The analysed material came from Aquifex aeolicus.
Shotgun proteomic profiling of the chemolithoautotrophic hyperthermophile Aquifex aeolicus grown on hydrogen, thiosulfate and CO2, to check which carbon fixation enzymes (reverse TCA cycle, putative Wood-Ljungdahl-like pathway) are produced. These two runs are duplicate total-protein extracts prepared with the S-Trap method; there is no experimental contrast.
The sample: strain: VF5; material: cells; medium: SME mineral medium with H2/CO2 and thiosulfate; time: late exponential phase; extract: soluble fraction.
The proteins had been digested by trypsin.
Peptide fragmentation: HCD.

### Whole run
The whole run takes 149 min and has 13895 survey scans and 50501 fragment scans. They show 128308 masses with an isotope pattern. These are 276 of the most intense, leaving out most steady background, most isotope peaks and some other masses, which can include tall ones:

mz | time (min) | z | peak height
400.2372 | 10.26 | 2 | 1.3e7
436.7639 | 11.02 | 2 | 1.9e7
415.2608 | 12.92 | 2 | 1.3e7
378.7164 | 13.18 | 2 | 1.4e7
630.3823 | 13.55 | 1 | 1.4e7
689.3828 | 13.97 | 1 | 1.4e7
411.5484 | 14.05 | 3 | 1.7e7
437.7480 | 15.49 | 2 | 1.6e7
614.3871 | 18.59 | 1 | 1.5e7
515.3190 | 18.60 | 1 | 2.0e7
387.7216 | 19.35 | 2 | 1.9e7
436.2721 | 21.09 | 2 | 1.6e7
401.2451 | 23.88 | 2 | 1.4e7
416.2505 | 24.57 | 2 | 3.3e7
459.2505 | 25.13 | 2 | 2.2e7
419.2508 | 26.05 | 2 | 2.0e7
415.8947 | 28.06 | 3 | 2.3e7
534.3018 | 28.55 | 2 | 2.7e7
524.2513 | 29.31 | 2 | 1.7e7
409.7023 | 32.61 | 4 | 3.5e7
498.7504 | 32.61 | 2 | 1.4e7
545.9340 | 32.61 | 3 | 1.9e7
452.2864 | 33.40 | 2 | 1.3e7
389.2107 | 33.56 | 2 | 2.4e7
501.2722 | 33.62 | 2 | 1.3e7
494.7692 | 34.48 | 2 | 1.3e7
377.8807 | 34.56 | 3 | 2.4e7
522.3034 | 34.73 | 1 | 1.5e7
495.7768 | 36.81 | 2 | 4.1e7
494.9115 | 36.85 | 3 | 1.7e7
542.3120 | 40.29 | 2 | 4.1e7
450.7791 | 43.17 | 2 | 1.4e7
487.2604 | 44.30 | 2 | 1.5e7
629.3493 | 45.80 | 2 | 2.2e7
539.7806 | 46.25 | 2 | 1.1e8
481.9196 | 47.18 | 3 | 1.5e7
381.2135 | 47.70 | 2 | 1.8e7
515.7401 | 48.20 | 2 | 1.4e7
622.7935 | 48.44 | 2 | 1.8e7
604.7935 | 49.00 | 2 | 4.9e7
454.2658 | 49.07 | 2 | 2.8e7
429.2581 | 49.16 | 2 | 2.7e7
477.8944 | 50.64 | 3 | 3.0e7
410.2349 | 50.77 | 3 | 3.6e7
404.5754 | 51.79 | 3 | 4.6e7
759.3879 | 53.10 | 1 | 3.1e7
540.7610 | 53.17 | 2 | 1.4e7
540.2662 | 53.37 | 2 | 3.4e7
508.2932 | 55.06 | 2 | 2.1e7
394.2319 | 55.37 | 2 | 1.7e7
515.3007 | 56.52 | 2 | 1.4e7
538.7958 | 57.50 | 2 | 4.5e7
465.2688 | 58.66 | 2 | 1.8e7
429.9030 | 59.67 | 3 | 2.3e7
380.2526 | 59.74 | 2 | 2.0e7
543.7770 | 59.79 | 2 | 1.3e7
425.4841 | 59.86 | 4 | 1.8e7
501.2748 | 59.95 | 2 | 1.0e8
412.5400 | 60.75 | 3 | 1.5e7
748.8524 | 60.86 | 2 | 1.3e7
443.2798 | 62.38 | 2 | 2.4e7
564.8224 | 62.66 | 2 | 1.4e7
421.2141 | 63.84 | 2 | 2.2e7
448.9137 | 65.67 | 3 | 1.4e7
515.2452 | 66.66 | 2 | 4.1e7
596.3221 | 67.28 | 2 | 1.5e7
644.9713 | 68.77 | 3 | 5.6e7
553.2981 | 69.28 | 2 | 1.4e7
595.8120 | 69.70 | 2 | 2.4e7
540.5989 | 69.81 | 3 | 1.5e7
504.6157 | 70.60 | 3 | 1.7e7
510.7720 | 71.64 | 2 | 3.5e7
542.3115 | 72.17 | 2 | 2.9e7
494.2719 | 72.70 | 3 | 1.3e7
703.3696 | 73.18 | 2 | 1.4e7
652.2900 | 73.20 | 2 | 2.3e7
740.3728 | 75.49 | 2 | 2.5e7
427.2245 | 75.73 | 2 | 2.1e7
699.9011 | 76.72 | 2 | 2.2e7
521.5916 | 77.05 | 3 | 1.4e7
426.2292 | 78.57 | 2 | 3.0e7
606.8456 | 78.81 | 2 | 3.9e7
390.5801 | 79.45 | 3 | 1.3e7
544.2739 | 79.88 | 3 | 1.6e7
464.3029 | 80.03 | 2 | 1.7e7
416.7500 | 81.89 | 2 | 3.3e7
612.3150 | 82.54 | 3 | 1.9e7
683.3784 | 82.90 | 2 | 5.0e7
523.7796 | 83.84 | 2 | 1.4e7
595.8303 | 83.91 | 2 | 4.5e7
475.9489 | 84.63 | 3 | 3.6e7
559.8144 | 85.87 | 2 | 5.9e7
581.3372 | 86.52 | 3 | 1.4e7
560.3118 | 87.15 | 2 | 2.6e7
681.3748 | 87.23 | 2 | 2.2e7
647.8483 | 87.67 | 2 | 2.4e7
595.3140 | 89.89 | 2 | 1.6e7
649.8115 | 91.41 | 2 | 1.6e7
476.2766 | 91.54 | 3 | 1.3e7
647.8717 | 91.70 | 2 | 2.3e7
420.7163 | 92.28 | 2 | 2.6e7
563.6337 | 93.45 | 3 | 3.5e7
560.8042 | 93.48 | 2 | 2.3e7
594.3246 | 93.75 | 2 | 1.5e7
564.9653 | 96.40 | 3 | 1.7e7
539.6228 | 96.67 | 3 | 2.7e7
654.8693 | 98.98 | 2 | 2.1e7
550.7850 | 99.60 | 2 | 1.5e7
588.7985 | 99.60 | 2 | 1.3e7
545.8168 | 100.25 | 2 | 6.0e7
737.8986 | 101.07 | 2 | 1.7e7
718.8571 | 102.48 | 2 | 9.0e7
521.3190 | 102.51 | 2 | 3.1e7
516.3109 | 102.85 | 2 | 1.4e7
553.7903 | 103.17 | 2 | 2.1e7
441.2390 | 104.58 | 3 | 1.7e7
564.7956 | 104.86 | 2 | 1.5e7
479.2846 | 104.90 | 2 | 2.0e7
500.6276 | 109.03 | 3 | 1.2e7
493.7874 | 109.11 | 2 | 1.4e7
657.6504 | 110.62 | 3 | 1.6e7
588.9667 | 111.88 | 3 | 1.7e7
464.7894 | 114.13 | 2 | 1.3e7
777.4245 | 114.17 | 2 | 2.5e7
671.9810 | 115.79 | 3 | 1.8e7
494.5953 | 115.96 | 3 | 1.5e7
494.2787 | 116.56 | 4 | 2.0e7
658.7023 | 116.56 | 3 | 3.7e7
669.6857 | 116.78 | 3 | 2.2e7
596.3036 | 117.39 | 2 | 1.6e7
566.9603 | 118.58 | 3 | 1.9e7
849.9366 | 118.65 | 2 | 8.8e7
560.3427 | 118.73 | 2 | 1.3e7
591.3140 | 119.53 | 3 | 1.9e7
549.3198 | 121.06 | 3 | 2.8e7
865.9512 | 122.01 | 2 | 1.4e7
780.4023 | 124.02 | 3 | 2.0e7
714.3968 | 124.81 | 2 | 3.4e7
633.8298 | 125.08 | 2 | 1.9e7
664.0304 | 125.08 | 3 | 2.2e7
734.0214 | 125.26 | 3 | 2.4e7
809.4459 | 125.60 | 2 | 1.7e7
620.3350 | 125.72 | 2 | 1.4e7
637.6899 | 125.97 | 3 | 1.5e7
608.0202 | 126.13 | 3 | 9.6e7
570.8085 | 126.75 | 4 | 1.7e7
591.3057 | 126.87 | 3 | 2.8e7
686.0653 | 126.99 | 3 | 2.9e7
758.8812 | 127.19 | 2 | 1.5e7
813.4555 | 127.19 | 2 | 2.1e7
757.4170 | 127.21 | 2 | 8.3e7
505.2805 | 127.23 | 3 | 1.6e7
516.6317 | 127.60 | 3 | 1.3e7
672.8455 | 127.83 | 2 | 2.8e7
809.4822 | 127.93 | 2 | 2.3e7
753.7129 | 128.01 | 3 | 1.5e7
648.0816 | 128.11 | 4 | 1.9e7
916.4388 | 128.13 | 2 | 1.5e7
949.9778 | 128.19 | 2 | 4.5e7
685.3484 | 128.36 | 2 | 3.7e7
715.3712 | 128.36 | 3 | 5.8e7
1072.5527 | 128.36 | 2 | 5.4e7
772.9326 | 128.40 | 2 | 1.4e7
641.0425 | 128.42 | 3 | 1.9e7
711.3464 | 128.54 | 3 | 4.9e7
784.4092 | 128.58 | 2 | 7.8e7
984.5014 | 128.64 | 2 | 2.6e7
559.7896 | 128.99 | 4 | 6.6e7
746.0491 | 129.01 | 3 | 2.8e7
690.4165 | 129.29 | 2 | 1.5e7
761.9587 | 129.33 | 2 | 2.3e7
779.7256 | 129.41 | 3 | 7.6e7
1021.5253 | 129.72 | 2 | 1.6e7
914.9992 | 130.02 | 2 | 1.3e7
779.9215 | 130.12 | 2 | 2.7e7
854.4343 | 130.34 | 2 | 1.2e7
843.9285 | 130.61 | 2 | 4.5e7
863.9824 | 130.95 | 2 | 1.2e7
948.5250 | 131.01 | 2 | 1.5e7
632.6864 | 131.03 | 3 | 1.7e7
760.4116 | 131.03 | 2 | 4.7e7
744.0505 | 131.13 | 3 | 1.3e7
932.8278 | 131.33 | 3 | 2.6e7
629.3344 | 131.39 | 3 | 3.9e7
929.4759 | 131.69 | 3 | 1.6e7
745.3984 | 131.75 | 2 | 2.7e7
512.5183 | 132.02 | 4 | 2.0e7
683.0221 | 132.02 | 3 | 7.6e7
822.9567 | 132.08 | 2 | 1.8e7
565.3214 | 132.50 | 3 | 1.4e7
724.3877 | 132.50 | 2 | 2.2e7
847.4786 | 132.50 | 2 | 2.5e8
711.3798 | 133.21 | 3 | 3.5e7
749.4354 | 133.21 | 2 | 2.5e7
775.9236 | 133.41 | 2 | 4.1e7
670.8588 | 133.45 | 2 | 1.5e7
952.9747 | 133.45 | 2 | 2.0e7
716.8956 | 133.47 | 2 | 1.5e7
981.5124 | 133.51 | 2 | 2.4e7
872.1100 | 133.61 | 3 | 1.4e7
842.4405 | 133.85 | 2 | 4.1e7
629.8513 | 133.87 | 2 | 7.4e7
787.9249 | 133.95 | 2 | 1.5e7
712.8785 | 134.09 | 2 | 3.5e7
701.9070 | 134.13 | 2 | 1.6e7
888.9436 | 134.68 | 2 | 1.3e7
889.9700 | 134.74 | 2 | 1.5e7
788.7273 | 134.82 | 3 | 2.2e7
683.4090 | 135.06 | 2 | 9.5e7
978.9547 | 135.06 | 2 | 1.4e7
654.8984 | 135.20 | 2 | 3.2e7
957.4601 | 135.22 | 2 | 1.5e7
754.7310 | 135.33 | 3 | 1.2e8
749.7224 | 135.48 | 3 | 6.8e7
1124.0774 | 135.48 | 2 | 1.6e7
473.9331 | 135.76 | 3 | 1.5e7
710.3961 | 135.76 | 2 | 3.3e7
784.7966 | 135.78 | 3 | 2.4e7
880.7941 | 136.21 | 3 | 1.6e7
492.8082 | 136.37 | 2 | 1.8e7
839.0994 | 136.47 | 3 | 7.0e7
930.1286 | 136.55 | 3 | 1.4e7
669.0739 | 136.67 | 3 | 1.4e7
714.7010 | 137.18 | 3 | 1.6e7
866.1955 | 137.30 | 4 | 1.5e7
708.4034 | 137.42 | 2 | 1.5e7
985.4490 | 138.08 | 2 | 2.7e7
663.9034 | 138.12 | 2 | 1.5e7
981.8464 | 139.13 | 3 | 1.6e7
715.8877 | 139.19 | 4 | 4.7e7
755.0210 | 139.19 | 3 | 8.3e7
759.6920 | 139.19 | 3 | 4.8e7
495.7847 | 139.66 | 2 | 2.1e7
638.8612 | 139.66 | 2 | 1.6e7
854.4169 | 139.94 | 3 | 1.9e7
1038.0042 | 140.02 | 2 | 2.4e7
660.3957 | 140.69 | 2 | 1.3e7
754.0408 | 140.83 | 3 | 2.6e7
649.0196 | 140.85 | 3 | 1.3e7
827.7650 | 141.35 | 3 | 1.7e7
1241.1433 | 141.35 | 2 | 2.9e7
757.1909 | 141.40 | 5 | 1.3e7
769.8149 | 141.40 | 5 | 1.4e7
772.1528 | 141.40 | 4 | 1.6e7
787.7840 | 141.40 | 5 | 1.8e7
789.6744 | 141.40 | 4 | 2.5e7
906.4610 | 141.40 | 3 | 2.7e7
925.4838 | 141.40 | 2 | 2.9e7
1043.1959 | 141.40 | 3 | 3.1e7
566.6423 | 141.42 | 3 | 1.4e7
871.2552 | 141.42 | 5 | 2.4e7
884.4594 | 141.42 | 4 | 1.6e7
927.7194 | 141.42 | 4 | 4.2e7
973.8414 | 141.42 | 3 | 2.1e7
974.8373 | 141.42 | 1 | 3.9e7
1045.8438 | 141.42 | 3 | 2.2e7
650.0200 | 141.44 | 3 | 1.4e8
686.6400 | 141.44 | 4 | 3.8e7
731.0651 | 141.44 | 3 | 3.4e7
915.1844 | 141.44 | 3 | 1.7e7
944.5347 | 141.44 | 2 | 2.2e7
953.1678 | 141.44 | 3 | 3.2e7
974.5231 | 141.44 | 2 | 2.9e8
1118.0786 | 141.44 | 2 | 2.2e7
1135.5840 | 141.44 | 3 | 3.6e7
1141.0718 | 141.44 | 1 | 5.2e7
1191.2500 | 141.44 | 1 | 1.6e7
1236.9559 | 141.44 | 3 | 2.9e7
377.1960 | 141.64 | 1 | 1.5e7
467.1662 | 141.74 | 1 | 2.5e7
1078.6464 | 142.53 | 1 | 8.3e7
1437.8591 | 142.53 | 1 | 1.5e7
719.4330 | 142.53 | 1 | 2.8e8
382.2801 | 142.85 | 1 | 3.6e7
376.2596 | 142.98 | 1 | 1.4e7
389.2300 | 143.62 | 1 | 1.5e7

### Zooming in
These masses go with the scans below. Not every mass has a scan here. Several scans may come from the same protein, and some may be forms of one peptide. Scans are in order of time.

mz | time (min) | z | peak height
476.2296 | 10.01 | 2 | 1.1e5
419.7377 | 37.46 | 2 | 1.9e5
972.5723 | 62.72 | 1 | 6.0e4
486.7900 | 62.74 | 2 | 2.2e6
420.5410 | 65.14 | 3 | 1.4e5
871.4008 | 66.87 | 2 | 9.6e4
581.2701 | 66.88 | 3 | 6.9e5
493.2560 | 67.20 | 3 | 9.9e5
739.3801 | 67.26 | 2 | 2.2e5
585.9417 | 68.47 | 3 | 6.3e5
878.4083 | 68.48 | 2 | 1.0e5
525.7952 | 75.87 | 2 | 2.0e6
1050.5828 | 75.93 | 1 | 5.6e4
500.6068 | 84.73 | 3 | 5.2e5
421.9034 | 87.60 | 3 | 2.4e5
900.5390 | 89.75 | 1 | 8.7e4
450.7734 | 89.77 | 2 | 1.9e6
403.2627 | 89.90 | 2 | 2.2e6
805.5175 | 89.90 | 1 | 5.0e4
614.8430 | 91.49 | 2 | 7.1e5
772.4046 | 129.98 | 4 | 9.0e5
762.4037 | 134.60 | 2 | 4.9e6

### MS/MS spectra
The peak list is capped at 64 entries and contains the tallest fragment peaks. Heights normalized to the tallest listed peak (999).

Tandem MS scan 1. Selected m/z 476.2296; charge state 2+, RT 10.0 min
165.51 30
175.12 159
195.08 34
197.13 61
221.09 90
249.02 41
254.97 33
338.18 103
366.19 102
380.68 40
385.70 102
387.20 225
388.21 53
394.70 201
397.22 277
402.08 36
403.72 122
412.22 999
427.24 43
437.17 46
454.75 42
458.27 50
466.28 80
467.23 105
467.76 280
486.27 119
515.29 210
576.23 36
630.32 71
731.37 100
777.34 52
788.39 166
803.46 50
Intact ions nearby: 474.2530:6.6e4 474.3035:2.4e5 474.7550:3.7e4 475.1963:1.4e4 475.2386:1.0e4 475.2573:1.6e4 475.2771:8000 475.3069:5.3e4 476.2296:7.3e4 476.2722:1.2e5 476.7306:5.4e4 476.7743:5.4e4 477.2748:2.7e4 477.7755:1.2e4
Proposed sequence: YGTDKPDR
Probability correct: 0.99
Annotated peaks:
m/z 175.12: y1
m/z 221.09: b2
m/z 366.19: y6^2+
m/z 385.70: y7-18^2+
m/z 387.20: y3
m/z 394.70: y7^2+
m/z 437.17: b4
m/z 467.23: prec-18^2+
m/z 515.29: y4
m/z 630.32: y5
m/z 731.37: y6
m/z 777.34: b7
m/z 788.39: y7

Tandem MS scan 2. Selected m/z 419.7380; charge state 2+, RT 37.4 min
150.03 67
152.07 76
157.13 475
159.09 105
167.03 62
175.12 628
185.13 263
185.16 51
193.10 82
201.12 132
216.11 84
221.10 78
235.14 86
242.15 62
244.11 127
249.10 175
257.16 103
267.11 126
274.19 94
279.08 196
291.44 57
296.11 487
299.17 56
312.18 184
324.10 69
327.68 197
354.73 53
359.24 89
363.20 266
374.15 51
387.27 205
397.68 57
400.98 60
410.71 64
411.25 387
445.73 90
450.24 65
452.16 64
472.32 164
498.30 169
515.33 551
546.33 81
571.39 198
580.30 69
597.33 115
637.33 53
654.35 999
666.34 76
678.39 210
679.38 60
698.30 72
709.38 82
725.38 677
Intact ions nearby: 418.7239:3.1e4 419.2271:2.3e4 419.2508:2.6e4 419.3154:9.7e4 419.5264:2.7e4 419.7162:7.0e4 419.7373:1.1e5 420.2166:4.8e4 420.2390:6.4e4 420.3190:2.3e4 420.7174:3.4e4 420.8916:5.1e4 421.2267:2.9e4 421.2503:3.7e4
Proposed sequence: LAGWVHR
Probability correct: 0.99
Annotated peaks:
m/z 157.13: a2
m/z 159.09: immonium W
m/z 175.12: y1
m/z 185.13: b2
m/z 216.11: int(GW-28)
m/z 242.15: b3
m/z 244.11: int(GW)
m/z 299.17: y4^2+
m/z 312.18: y2
m/z 327.68: y5^2+
m/z 363.20: y6^2+
m/z 411.25: y3
m/z 580.30: y4-17
m/z 597.33: y4
m/z 654.35: y5
m/z 725.38: y6

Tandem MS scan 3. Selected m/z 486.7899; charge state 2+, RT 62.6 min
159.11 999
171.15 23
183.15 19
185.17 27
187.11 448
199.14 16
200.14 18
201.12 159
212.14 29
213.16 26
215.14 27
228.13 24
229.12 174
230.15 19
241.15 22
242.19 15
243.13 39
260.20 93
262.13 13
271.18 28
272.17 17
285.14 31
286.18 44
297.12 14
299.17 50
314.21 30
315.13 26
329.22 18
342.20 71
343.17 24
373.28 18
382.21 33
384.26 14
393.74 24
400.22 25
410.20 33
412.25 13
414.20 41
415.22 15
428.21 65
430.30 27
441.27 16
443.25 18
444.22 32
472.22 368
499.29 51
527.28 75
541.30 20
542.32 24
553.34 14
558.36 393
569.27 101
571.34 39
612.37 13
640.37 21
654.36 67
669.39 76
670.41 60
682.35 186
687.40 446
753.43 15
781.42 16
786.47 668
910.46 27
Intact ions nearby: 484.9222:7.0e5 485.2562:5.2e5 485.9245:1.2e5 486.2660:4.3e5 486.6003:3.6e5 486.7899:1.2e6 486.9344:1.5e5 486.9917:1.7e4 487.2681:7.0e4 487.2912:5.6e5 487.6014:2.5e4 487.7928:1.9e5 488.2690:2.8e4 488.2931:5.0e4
Proposed sequence: SVVEAGGIIK
Probability correct: 0.99
Annotated peaks:
m/z 159.11: a2
m/z 171.15: int(VV-28)
m/z 187.11: b2
m/z 199.14: int(VV)
m/z 201.12: int(VE-28)
m/z 228.13: int(GGI)
m/z 229.12: int(VE)
m/z 242.19: y2-18
m/z 260.20: y2
m/z 286.18: b3
m/z 299.17: int(AGGI)
m/z 315.13: int(EAGG)
m/z 373.28: y3
m/z 393.74: y8^2+
m/z 415.22: b4
m/z 430.30: y4
m/z 558.36: y6
m/z 669.39: y7-18
m/z 687.40: y7
m/z 786.47: y8

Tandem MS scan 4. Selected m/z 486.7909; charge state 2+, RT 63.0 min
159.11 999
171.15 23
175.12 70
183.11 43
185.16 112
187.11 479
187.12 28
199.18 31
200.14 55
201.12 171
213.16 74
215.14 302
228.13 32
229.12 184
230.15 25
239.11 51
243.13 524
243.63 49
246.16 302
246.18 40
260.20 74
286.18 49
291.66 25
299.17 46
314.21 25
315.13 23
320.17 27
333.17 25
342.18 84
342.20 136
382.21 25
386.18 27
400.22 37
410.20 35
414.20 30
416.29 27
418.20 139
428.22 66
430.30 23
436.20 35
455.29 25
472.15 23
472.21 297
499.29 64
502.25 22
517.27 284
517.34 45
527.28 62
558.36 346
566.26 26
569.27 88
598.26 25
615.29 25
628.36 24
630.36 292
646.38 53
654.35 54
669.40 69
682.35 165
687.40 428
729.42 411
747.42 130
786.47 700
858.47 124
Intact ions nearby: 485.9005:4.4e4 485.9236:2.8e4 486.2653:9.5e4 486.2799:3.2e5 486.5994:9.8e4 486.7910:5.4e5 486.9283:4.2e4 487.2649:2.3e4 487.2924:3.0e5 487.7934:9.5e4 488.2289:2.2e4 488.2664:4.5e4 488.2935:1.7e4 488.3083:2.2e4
Same precursor as scan 3 and at about the same time. Shared peaks include that scan's b2, b3, y2, y4, y6, y7 and y8.
Proposed sequence: SVVEAGGIIK
Probability correct: 0.98
Annotated peaks:
m/z 159.11: a2
m/z 187.11: b2
m/z 228.13: int(GGI)
m/z 260.20: y2
m/z 286.18: b3
m/z 299.17: int(AGGI)
m/z 315.13: int(EAGG)
m/z 430.30: y4
m/z 558.36: y6
m/z 669.40: y7-18
m/z 687.40: y7
m/z 786.47: y8

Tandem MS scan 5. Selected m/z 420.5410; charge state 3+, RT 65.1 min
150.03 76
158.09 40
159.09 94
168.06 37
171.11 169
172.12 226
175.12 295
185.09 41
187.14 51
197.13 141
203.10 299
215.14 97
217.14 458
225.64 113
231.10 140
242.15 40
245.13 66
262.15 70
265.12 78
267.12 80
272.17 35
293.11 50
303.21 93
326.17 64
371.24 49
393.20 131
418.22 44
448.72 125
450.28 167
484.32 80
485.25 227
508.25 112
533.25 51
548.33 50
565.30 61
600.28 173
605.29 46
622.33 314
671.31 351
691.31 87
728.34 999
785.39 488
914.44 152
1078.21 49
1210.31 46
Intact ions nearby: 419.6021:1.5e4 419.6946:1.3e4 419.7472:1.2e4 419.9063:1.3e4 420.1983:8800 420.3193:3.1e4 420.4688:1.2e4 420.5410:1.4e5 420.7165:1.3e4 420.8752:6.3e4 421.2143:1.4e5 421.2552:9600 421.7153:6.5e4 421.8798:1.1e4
Proposed sequence: MLTEYGDFKR
Probability correct: 0.99
Annotated peaks:
m/z 158.09: y1-17
m/z 175.12: y1
m/z 217.14: a2
m/z 225.64: y3^2+
m/z 245.13: b2
m/z 303.21: y2
m/z 393.20: y6^2+
m/z 448.72: y7-18^2+
m/z 450.28: y3
m/z 508.25: y8^2+
m/z 565.30: y4
m/z 622.33: y5
m/z 785.39: y6
m/z 914.44: y7
Probable second peptide in the scan: LGADFYR/2 at m/z 421.21, with b2 171.11, b3 242.15, y3 485.25, y4 600.28, y5 671.31, y6 728.34

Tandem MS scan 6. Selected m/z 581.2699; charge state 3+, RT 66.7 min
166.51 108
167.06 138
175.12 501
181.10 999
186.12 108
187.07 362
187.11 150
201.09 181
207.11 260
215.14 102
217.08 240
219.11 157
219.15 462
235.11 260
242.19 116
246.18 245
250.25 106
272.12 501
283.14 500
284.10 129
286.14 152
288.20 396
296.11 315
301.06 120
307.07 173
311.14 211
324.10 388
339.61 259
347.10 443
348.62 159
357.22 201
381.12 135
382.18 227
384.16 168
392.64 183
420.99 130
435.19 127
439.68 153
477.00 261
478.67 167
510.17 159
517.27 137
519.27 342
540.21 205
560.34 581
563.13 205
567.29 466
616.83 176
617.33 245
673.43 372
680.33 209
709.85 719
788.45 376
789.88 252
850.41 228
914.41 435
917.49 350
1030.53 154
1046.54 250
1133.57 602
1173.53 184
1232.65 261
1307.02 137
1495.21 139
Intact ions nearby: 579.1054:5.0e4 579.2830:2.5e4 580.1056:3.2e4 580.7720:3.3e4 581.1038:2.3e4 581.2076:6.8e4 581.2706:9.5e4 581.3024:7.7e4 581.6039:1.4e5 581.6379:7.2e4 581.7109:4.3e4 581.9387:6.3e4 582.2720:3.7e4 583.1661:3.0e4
Proposed sequence: YC(+57.02)GEVSEEDIGKEVK
Probability correct: 0.99
Annotated peaks:
m/z 246.18: y2
m/z 286.14: int(GEV)
m/z 296.11: a2
m/z 324.10: b2
m/z 347.10: int(C(+57.02)GE)
m/z 381.12: b3
m/z 510.17: b4
m/z 560.34: y5
m/z 567.29: y10^2+
m/z 616.83: y11^2+
m/z 617.33: y11^2+ 13C
m/z 673.43: y6
m/z 709.85: y13^2+
m/z 788.45: y7
m/z 789.88: y14^2+
m/z 917.49: y8
m/z 1046.54: y9
m/z 1133.57: y10
m/z 1232.65: y11

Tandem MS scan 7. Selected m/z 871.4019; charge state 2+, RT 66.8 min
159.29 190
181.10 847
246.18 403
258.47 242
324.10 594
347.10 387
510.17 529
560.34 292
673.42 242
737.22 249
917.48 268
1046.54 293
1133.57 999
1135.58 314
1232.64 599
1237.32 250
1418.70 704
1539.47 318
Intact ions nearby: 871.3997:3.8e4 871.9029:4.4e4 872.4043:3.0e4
The same neutral mass as scan 6, in a different charge state and at about the same time. Shared peaks include that scan's b2, b4, y2, y5, y6, y9, y10 and y11.
Proposed sequence: YC(+57.02)GEVSEEDIGKEVK
Probability correct: 0.99
Annotated peaks:
m/z 246.18: y2
m/z 324.10: b2
m/z 347.10: int(C(+57.02)GE)
m/z 510.17: b4
m/z 560.34: y5
m/z 673.42: y6
m/z 1046.54: y9
m/z 1133.57: y10
m/z 1232.64: y11
m/z 1418.70: y13

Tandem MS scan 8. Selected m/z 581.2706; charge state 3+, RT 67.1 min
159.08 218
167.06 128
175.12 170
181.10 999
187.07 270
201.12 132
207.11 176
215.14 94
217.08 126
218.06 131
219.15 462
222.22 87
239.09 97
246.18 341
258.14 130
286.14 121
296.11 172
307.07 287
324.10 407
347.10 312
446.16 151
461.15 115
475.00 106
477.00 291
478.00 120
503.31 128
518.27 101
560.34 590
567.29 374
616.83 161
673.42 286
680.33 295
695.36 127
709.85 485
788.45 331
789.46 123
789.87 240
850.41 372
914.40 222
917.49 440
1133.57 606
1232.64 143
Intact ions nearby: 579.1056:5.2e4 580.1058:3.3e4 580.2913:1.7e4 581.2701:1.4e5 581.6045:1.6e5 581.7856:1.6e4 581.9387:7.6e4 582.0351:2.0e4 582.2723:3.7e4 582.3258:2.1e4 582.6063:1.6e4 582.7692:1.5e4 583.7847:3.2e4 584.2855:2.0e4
Same neutral mass as scan 7, at another charge and at about the same time. The peaks in common include that scan's b2, y2, y5, y6, y10 and y11.
Proposed sequence: YC(+57.02)GEVSEEDIGKEVK
Probability correct: 0.99
Annotated peaks:
m/z 159.08: int(GE-28)
m/z 187.07: int(GE)
m/z 217.08: int(SE)
m/z 218.06: int(C(+57.02)G)
m/z 246.18: y2
m/z 258.14: int(KE)
m/z 286.14: int(GEV)
m/z 296.11: a2
m/z 324.10: b2
m/z 347.10: int(C(+57.02)GE)
m/z 461.15: int(SEED)
m/z 503.31: y4
m/z 560.34: y5
m/z 567.29: y10^2+
m/z 616.83: y11^2+
m/z 673.42: y6
m/z 709.85: y13^2+
m/z 788.45: y7
m/z 789.87: y14^2+
m/z 917.49: y8
m/z 1133.57: y10
m/z 1232.64: y11

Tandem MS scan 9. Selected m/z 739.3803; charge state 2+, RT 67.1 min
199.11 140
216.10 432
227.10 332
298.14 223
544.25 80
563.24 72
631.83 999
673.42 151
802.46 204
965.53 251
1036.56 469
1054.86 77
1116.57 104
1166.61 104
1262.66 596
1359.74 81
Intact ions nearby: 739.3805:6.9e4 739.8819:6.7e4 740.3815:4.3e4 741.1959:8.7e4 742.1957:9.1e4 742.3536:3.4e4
Proposed sequence: TNPEAYEVADKLK
Probability correct: 0.90
Annotated peaks:
m/z 199.11: int(PE-28)
m/z 216.10: b2
m/z 227.10: int(PE)
m/z 298.14: int(PEA)
m/z 631.83: y11^2+
m/z 673.42: y6
m/z 802.46: y7
m/z 965.53: y8
m/z 1036.56: y9
m/z 1262.66: y11

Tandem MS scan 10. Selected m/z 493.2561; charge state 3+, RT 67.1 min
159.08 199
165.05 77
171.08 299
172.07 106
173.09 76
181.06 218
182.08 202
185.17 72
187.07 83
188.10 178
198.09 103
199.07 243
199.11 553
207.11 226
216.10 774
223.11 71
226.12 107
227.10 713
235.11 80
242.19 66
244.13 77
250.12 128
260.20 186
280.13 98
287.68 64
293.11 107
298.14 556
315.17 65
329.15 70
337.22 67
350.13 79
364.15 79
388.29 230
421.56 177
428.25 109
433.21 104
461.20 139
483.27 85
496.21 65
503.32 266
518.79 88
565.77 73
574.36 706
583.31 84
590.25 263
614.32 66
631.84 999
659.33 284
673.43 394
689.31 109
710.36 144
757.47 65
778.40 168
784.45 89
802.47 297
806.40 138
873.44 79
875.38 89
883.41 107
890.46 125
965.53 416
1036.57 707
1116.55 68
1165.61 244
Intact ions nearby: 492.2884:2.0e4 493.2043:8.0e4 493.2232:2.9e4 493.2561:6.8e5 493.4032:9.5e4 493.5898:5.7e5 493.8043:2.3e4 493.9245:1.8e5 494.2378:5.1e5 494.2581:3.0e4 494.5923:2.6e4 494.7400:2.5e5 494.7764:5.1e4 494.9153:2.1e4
The same neutral mass as scan 9, in a different charge state and at about the same time. Recurring here: that scan's b2, y6, y7, y8, y9 and y11^2+.
Proposed sequence: TNPEAYEVADKLK
Probability correct: 0.99
Annotated peaks:
m/z 159.08: int(AD-28)
m/z 187.07: int(AD)
m/z 188.10: a2
m/z 198.09: b2-18
m/z 199.07: b2-17
m/z 199.11: int(PE-28)
m/z 207.11: int(AY-28)
m/z 216.10: b2
m/z 227.10: int(PE)
m/z 235.11: int(AY)
m/z 242.19: y2-18
m/z 244.13: int(DK)
m/z 260.20: y2
m/z 280.13: int(PEA-18)
m/z 287.68: y5^2+
m/z 293.11: int(YE)
m/z 298.14: int(PEA)
m/z 315.17: int(ADK)
m/z 337.22: y6^2+
m/z 364.15: int(EAY)
m/z 388.29: y3
m/z 421.56: y11^3+
m/z 428.25: int(ADKL)
m/z 461.20: int(PEAY)
m/z 483.27: y8^2+
m/z 496.21: b5-17
m/z 503.32: y4
m/z 518.79: y9^2+
m/z 574.36: y5
m/z 583.31: y10^2+
m/z 590.25: int(PEAYE)
m/z 631.84: y11^2+
m/z 673.43: y6
m/z 689.31: int(PEAYEV)
m/z 784.45: y7-18
m/z 802.47: y7
m/z 965.53: y8
m/z 1036.57: y9
m/z 1165.61: y10

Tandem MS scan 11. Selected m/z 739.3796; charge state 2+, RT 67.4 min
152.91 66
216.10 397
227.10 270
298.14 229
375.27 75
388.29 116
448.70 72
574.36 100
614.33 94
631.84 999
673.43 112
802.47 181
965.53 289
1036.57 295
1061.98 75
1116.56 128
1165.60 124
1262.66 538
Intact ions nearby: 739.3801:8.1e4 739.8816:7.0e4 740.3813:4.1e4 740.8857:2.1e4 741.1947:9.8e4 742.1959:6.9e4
The same precursor as scan 9 and at about the same time. Recurring here: that scan's b2, y6, y7, y8, y9, y11 and y11^2+.
Proposed sequence: TNPEAYEVADKLK
Probability correct: 0.99
Annotated peaks:
m/z 216.10: b2
m/z 227.10: int(PE)
m/z 298.14: int(PEA)
m/z 388.29: y3
m/z 574.36: y5
m/z 631.84: y11^2+
m/z 673.43: y6
m/z 802.47: y7
m/z 965.53: y8
m/z 1036.57: y9
m/z 1165.60: y10
m/z 1262.66: y11

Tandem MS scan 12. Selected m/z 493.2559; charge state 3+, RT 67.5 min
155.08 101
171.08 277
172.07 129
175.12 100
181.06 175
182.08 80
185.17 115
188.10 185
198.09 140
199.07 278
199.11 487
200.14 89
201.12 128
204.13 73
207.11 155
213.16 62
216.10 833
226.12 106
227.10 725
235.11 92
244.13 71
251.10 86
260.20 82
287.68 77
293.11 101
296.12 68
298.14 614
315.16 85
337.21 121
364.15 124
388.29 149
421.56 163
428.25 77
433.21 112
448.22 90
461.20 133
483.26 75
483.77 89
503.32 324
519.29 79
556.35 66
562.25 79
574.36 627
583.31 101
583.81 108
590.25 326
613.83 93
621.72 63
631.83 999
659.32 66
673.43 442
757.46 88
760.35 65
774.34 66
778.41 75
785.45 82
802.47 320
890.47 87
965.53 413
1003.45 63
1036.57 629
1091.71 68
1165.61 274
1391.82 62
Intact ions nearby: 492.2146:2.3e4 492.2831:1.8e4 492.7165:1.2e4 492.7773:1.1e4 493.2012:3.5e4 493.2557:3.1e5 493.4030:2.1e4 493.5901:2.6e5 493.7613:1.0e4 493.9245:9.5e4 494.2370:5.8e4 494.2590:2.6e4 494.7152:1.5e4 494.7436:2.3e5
Same neutral mass as scan 9, in a different charge state and at about the same time. Recurring here: that scan's b2, y6, y7, y8, y9 and y11^2+.
Proposed sequence: TNPEAYEVADKLK
Probability correct: 0.99
Annotated peaks:
m/z 188.10: a2
m/z 198.09: b2-18
m/z 199.07: b2-17
m/z 199.11: int(PE-28)
m/z 207.11: int(AY-28)
m/z 216.10: b2
m/z 227.10: int(PE)
m/z 235.11: int(AY)
m/z 244.13: int(DK)
m/z 260.20: y2
m/z 287.68: y5^2+
m/z 293.11: int(YE)
m/z 296.12: b3-17
m/z 298.14: int(PEA)
m/z 315.16: int(ADK)
m/z 337.21: y6^2+
m/z 364.15: int(EAY)
m/z 388.29: y3
m/z 421.56: y11^3+
m/z 428.25: int(ADKL)
m/z 461.20: int(PEAY)
m/z 483.26: y8^2+
m/z 483.77: y8^2+ 13C
m/z 503.32: y4
m/z 556.35: y5-18
m/z 574.36: y5
m/z 583.31: y10^2+
m/z 583.81: y10^2+ 13C
m/z 590.25: int(PEAYE)
m/z 631.83: y11^2+
m/z 673.43: y6
m/z 802.47: y7
m/z 965.53: y8
m/z 1036.57: y9
m/z 1165.61: y10

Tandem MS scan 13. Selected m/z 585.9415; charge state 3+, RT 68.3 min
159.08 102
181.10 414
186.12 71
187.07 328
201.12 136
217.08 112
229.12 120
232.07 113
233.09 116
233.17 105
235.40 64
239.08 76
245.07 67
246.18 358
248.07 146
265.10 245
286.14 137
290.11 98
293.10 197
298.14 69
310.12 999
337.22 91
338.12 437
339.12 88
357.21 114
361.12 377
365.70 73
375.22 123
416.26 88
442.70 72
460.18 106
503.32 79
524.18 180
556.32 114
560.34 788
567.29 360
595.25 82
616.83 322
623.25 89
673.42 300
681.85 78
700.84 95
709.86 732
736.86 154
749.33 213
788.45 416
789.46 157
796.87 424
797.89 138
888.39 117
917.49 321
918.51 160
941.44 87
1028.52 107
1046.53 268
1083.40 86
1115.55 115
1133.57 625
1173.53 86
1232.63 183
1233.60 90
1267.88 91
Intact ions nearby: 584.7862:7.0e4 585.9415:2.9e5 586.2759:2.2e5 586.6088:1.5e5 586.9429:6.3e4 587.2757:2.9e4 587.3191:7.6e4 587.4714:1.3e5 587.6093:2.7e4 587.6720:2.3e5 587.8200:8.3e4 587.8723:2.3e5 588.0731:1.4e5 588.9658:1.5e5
Compared with scan 8, this peptide measures about 14.01 Da heavier. Recurring here: that scan's y6, y7, y8, y10, y10^2+, y11, y11^2+ and y13^2+. Moved by the same mass, divided by the ion's charge: that scan's b2 to 338.12, y14^2+ to 796.87.
Proposed sequence: YC(+71.04)GEVSEEDIGKEVK
Probability correct: 0.90
Annotated peaks:
m/z 159.08: int(GE-28)
m/z 186.12: int(GK)
m/z 187.07: int(GE)
m/z 201.12: int(EV-28)
m/z 217.08: int(SE)
m/z 229.12: int(EV)
m/z 232.07: int(C(+71.04)G)
m/z 246.18: y2
m/z 286.14: int(GEV)
m/z 310.12: a2
m/z 337.22: y6^2+
m/z 338.12: b2
m/z 357.21: y3-18
m/z 361.12: int(C(+71.04)GE)
m/z 375.22: y3
m/z 503.32: y4
m/z 524.18: b4
m/z 560.34: y5
m/z 567.29: y10^2+
m/z 616.83: y11^2+
m/z 623.25: b5
m/z 673.42: y6
m/z 700.84: y13-18^2+
m/z 709.86: y13^2+
m/z 788.45: y7
m/z 796.87: y14^2+
m/z 917.49: y8
m/z 1028.52: y9-18
m/z 1046.53: y9
m/z 1083.40: b9
m/z 1115.55: y10-18
m/z 1133.57: y10
m/z 1232.63: y11

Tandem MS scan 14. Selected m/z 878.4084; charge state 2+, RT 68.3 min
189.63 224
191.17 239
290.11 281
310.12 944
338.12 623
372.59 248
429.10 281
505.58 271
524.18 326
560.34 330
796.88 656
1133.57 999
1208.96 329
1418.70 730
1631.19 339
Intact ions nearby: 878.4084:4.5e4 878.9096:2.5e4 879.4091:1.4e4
Proposed sequence: YC(+71.04)GEVSEEDIGKEVK
Probability correct: 0.40
Alternative assignments: anything else (confidence 0.60)
Annotated peaks:
m/z 310.12: a2
m/z 338.12: b2
m/z 524.18: b4
m/z 560.34: y5
m/z 796.88: y14^2+
m/z 1133.57: y10
m/z 1418.70: y13

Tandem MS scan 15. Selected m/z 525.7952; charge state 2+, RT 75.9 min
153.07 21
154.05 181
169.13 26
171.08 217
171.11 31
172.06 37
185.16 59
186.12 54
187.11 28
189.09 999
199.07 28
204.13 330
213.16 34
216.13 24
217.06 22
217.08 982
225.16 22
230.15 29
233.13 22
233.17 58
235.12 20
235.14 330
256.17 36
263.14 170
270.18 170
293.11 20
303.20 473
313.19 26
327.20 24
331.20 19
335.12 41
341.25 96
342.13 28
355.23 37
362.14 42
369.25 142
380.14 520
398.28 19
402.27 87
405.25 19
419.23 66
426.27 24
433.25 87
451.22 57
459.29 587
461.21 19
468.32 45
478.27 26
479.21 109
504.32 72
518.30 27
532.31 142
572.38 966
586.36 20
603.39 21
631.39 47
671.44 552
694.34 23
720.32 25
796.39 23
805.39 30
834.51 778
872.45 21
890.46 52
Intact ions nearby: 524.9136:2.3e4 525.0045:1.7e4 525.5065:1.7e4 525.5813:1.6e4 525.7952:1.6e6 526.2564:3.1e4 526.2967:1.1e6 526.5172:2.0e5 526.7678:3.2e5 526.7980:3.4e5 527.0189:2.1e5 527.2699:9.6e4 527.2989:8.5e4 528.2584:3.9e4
Proposed sequence: SEYVIGVVGK
Probability correct: 0.99
Annotated peaks:
m/z 171.11: int(IG)
m/z 185.16: int(VI-28)
m/z 186.12: y2-18
m/z 187.11: y2-17
m/z 189.09: a2
m/z 199.07: b2-18
m/z 204.13: y2
m/z 213.16: int(VI)
m/z 217.08: b2
m/z 230.15: y5^2+
m/z 235.14: int(YV-28)
m/z 256.17: int(GVV)
m/z 263.14: int(YV)
m/z 270.18: int(VIG)
m/z 293.11: int(EY)
m/z 303.20: y3
m/z 313.19: int(GVVG)
m/z 362.14: b3-18
m/z 369.25: int(VIGV)
m/z 380.14: b3
m/z 402.27: y4
m/z 433.25: int(YVIG)
m/z 451.22: a4
m/z 459.29: y5
m/z 461.21: b4-18
m/z 479.21: b4
m/z 572.38: y6
m/z 671.44: y7
m/z 834.51: y8

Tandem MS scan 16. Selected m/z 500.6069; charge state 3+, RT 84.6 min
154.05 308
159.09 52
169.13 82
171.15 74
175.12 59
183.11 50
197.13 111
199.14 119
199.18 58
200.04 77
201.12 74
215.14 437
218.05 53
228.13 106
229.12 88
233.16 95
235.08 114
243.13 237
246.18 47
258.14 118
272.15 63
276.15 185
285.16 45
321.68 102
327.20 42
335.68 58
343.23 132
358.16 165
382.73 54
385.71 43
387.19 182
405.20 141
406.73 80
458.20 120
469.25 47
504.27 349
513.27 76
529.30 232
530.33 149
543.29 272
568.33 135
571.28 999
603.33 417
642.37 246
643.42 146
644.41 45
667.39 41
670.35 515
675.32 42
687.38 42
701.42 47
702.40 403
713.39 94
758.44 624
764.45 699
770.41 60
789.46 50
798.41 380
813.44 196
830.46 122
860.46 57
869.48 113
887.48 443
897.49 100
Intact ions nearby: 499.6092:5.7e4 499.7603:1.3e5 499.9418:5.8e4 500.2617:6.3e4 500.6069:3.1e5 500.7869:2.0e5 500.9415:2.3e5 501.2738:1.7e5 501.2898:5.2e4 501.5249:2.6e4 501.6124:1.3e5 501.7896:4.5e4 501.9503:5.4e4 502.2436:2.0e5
Proposed sequence: DREGIVQVVVEEK
Probability correct: 0.99
Annotated peaks:
m/z 258.14: y2-18
m/z 276.15: y2
m/z 327.20: int(VQV)
m/z 335.68: b6^2+
m/z 358.16: int(VEE)
m/z 387.19: y3-18
m/z 405.20: y3
m/z 406.73: y7-18^2+
m/z 458.20: b4
m/z 504.27: y4
m/z 543.29: a5
m/z 571.28: b5
m/z 603.33: y5
m/z 670.35: b6
m/z 702.40: y6
m/z 770.41: a7
m/z 798.41: b7
m/z 813.44: y7-17
m/z 830.46: y7
m/z 897.49: b8
Probable second peptide in the scan: LKEAAEAFLGEPVK/3 at m/z 501.28, with y2 246.18, y3 343.23, y5 529.30, b7 713.39, y7 789.46, b8 860.46

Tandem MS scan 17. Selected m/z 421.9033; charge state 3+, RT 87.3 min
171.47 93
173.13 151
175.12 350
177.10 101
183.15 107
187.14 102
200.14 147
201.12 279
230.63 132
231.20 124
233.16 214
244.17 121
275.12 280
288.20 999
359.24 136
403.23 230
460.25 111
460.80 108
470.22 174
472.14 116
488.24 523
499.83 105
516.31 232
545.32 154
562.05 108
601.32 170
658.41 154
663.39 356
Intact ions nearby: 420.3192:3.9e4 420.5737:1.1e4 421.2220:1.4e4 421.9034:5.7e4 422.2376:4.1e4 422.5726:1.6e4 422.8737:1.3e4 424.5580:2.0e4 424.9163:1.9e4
Proposed sequence: HHGGVIFIDLR
Probability correct: 0.99
Annotated peaks:
m/z 175.12: y1
m/z 275.12: b2
m/z 288.20: y2
m/z 403.23: y3
m/z 470.22: b5-18
m/z 488.24: b5
m/z 516.31: y4
m/z 601.32: b6
m/z 663.39: y5

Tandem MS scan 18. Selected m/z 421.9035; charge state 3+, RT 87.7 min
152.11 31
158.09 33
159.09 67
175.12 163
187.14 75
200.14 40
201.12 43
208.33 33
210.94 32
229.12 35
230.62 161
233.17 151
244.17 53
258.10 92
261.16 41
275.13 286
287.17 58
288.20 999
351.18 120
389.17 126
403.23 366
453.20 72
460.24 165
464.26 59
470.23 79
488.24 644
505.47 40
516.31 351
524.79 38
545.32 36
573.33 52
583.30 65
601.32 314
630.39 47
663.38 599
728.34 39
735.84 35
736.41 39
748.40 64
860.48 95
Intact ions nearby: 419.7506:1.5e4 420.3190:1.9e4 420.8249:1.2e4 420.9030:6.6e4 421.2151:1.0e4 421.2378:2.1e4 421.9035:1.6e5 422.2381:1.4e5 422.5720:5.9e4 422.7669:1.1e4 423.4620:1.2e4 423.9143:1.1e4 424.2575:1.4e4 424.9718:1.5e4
The same precursor as scan 17 and at about the same time. Recurring here: scan 17's b2, b5, b6, y1, y2, y3, y4 and y5.
Proposed sequence: HHGGVIFIDLR
Probability correct: 0.99
Annotated peaks:
m/z 158.09: y1-17
m/z 175.12: y1
m/z 201.12: int(ID-28)
m/z 229.12: int(ID)
m/z 233.17: int(IF-28)
m/z 261.16: int(IF)
m/z 275.13: b2
m/z 288.20: y2
m/z 351.18: int(HGGV)
m/z 389.17: b4
m/z 403.23: y3
m/z 460.24: a5
m/z 470.23: b5-18
m/z 488.24: b5
m/z 516.31: y4
m/z 573.33: a6
m/z 601.32: b6
m/z 663.38: y5

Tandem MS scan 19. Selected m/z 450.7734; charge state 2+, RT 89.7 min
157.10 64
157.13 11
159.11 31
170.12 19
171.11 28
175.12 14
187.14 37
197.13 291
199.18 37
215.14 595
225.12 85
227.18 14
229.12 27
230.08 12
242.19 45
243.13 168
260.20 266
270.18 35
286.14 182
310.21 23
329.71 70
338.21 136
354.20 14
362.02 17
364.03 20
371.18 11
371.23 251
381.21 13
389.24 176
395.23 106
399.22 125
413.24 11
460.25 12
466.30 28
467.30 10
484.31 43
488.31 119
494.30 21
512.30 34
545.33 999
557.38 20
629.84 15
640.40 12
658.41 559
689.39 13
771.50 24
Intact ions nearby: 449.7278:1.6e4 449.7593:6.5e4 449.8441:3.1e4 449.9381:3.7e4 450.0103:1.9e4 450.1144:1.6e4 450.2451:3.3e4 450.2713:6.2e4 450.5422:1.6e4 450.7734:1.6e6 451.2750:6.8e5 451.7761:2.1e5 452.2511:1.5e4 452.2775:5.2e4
Proposed sequence: ELLGVELK
Probability correct: 0.99
Annotated peaks:
m/z 157.10: int(GV)
m/z 171.11: int(LG)
m/z 199.18: int(LL-28)
m/z 215.14: a2
m/z 225.12: b2-18
m/z 227.18: int(LL)
m/z 229.12: int(VE)
m/z 242.19: y2-18
m/z 243.13: b2
m/z 260.20: y2
m/z 270.18: int(LGV)
m/z 286.14: int(GVE)
m/z 329.71: y6^2+
m/z 338.21: b3-18
m/z 371.23: y3-18
m/z 389.24: y3
m/z 395.23: b4-18
m/z 399.22: int(LGVE)
m/z 413.24: b4
m/z 484.31: a5
m/z 488.31: y4
m/z 494.30: b5-18
m/z 512.30: b5
m/z 545.33: y5
m/z 640.40: y6-18
m/z 658.41: y6
m/z 771.50: y7

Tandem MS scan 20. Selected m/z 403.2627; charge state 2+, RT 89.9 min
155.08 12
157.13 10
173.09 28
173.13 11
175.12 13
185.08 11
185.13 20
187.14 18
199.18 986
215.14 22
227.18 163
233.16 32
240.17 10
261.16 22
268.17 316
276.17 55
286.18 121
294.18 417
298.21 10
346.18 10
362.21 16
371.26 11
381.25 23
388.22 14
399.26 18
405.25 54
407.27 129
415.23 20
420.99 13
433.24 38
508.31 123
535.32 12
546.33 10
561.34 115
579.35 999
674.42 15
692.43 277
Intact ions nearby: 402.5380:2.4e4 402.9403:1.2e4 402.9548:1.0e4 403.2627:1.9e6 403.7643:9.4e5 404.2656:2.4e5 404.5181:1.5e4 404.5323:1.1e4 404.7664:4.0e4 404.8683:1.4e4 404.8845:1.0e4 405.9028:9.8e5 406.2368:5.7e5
Proposed sequence: LIATLFK
Probability correct: 0.99
Annotated peaks:
m/z 155.08: int(AT-18)
m/z 157.13: int(IA-28)
m/z 173.09: int(AT)
m/z 185.13: int(IA)
m/z 187.14: int(TL-28)
m/z 199.18: a2
m/z 215.14: int(TL)
m/z 227.18: b2
m/z 233.16: int(LF-28)
m/z 261.16: int(LF)
m/z 268.17: int(IAT-18)
m/z 276.17: y2-18
m/z 286.18: int(IAT)
m/z 294.18: y2
m/z 298.21: b3
m/z 362.21: int(TLF)
m/z 371.26: a4
m/z 381.25: b4-18
m/z 399.26: b4
m/z 407.27: y3
m/z 433.24: int(ATLF)
m/z 508.31: y4
m/z 561.34: y5-18
m/z 579.35: y5
m/z 674.42: y6-18
m/z 692.43: y6

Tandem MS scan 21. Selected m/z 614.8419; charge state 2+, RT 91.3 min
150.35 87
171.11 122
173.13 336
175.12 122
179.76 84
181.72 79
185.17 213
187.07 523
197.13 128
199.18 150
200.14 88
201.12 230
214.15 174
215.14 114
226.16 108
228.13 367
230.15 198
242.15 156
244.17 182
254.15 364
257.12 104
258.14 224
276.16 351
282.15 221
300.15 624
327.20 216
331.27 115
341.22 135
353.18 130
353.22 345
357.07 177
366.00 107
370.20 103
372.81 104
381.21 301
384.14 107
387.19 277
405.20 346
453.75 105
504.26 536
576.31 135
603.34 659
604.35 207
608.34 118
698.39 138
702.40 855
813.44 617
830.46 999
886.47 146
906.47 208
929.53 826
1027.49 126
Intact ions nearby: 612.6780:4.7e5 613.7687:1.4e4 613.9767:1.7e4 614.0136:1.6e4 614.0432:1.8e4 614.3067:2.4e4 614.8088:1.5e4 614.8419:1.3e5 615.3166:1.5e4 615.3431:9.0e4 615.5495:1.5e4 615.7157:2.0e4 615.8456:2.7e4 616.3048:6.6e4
Against scan 16, this peptide measures about 271.13 Da lighter. Recurring here: scan 16's y2, y3, y4, y5, y6 and y7. Moved by the same mass: that scan's b4 to 187.07 (b2 here), b5 to 300.15 (b3 here).
Proposed sequence: EGIVQVVVEEK
Probability correct: 0.99
Annotated peaks:
m/z 171.11: int(GI)
m/z 187.07: b2
m/z 200.14: int(VQ-28)
m/z 228.13: int(VQ)
m/z 258.14: y2-18
m/z 276.16: y2
m/z 282.15: b3-18
m/z 300.15: b3
m/z 327.20: int(VQV)
m/z 341.22: int(IVQ)
m/z 381.21: b4-18
m/z 387.19: y3-18
m/z 405.20: y3
m/z 504.26: y4
m/z 603.34: y5
m/z 608.34: b6-18
m/z 702.40: y6
m/z 813.44: y7-17
m/z 830.46: y7
m/z 929.53: y8

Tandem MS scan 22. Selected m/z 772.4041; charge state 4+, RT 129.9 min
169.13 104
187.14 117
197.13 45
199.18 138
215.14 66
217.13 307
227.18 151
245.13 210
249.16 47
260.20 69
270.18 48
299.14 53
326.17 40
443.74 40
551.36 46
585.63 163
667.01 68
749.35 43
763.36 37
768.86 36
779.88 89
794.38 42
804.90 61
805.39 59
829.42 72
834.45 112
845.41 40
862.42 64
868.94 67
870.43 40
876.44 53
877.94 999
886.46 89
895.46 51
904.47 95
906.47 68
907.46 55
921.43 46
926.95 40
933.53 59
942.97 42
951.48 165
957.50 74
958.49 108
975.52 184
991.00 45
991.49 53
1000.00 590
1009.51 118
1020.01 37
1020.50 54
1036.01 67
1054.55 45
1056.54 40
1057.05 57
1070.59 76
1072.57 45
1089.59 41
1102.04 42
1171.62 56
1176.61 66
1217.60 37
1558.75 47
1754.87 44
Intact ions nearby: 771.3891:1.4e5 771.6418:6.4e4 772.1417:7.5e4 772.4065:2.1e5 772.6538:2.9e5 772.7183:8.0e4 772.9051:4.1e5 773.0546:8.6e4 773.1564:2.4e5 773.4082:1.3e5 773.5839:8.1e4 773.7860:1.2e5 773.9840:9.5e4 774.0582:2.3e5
Proposed sequence: ILVFNTSEALPFPVEEETHVSEETKLK
Probability correct: 0.99
Annotated peaks:
m/z 169.13: int(PV-28)
m/z 197.13: int(PV)
m/z 199.18: a2
m/z 217.13: int(PF-28)
m/z 227.18: b2
m/z 245.13: int(PF)
m/z 260.20: y2
m/z 326.17: int(PVE)
m/z 585.63: y15^3+
m/z 667.01: y17^3+
m/z 779.88: y13^2+
m/z 829.42: y14^2+
m/z 834.45: y7
m/z 868.94: y15-18^2+
m/z 877.94: y15^2+
m/z 886.46: b8-18
m/z 904.47: b8
m/z 933.53: y8
m/z 942.97: y16-17^2+
m/z 951.48: y16^2+
m/z 957.50: b9-18
m/z 958.49: b9-17
m/z 975.52: b9
m/z 991.00: y17-18^2+
m/z 991.49: y17-17^2+
m/z 1000.00: y17^2+
m/z 1056.54: y18^2+
m/z 1057.05: y18^2+ 13C
m/z 1070.59: y9
m/z 1171.62: y10
m/z 1558.75: y13
m/z 1754.87: y15

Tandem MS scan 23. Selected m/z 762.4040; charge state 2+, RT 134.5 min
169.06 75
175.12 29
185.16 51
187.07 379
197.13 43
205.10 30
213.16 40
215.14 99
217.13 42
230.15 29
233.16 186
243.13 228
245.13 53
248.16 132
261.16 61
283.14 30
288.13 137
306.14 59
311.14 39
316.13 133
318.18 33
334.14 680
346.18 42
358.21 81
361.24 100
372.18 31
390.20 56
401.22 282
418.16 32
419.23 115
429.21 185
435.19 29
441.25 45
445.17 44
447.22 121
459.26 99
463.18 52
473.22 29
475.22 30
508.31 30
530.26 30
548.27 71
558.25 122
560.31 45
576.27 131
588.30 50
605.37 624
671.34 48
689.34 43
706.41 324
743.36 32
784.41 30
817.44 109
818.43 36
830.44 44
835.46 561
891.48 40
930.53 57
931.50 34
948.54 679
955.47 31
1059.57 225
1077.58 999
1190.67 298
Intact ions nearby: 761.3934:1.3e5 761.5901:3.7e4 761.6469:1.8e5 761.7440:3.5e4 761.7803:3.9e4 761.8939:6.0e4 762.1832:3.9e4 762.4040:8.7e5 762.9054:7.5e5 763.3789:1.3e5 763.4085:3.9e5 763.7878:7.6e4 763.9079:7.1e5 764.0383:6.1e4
Proposed sequence: EGFIEIETPFLTK
Probability correct: 0.99
Annotated peaks:
m/z 169.06: b2-18
m/z 187.07: b2
m/z 197.13: int(LT-18)
m/z 205.10: int(GF)
m/z 215.14: int(LT)
m/z 217.13: int(PF-28)
m/z 230.15: y2-18
m/z 233.16: int(FI-28)
m/z 243.13: int(IE)
m/z 245.13: int(PF)
m/z 248.16: y2
m/z 261.16: int(FI)
m/z 306.14: a3
m/z 316.13: b3-18
m/z 318.18: int(GFI)
m/z 334.14: b3
m/z 346.18: int(TPF)
m/z 358.21: int(PFL)
m/z 361.24: y3
m/z 372.18: int(EIE)
m/z 390.20: int(FIE)
m/z 419.23: a4
m/z 429.21: b4-18
m/z 447.22: b4
m/z 459.26: int(TPFL)
m/z 473.22: int(EIET)
m/z 475.22: int(ETPF)
m/z 508.31: y4
m/z 548.27: a5
m/z 558.25: b5-18
m/z 576.27: b5
m/z 605.37: y5
m/z 671.34: b6-18
m/z 706.41: y6
m/z 817.44: y7-18
m/z 818.43: y7-17
m/z 835.46: y7
m/z 930.53: y8-18
m/z 948.54: y8
m/z 1059.57: y9-18
m/z 1077.58: y9
m/z 1190.67: y10

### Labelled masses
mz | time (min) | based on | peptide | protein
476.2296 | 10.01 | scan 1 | YGTDKPDR | aspS
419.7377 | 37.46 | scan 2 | LAGWVHR | aspS
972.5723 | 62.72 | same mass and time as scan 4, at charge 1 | SVVEAGGIIK | aspS
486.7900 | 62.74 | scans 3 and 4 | SVVEAGGIIK | aspS
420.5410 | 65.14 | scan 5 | MLTEYGDFKR | aspS
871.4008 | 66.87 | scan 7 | YC(+57.02)GEVSEEDIGKEVK | aspS
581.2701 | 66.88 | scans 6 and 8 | YC(+57.02)GEVSEEDIGKEVK | aspS
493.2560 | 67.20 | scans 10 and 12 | TNPEAYEVADKLK | aspS
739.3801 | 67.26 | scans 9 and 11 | TNPEAYEVADKLK | aspS
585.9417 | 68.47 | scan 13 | YC(+71.04)GEVSEEDIGKEVK | aspS
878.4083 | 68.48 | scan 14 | YC(+71.04)GEVSEEDIGKEVK (only a guess) | aspS, if the peptide is right
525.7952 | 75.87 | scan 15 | SEYVIGVVGK | aspS
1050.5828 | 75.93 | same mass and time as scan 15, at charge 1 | SEYVIGVVGK | aspS
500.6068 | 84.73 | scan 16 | DREGIVQVVVEEK | aspS
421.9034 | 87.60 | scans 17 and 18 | HHGGVIFIDLR | aspS
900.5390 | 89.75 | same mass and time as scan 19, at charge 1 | ELLGVELK | aspS
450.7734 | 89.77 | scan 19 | ELLGVELK | aspS
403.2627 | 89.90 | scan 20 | LIATLFK | aspS
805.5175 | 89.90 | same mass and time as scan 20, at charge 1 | LIATLFK | aspS
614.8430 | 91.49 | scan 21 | EGIVQVVVEEK | aspS
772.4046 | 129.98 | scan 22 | ILVFNTSEALPFPVEEETHVSEETKLK | aspS
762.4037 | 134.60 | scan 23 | EGFIEIETPFLTK | aspS

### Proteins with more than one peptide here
- Scans 1, 2, 3, 4, 5, 6, 7, 8, 9, 10, 11, 12, 13, 15, 16, 17, 18, 19, 20, 21, 22 and 23: 14 peptides of Aspartate--tRNA(Asp/Asn) ligase (aspS, O67589). These scans cover residues 1-10, 13-34, 37-83, 108-134, 166-178, 262-276, 291-298 and 321-330 of its 603 residues. Scan 14 may belong here too.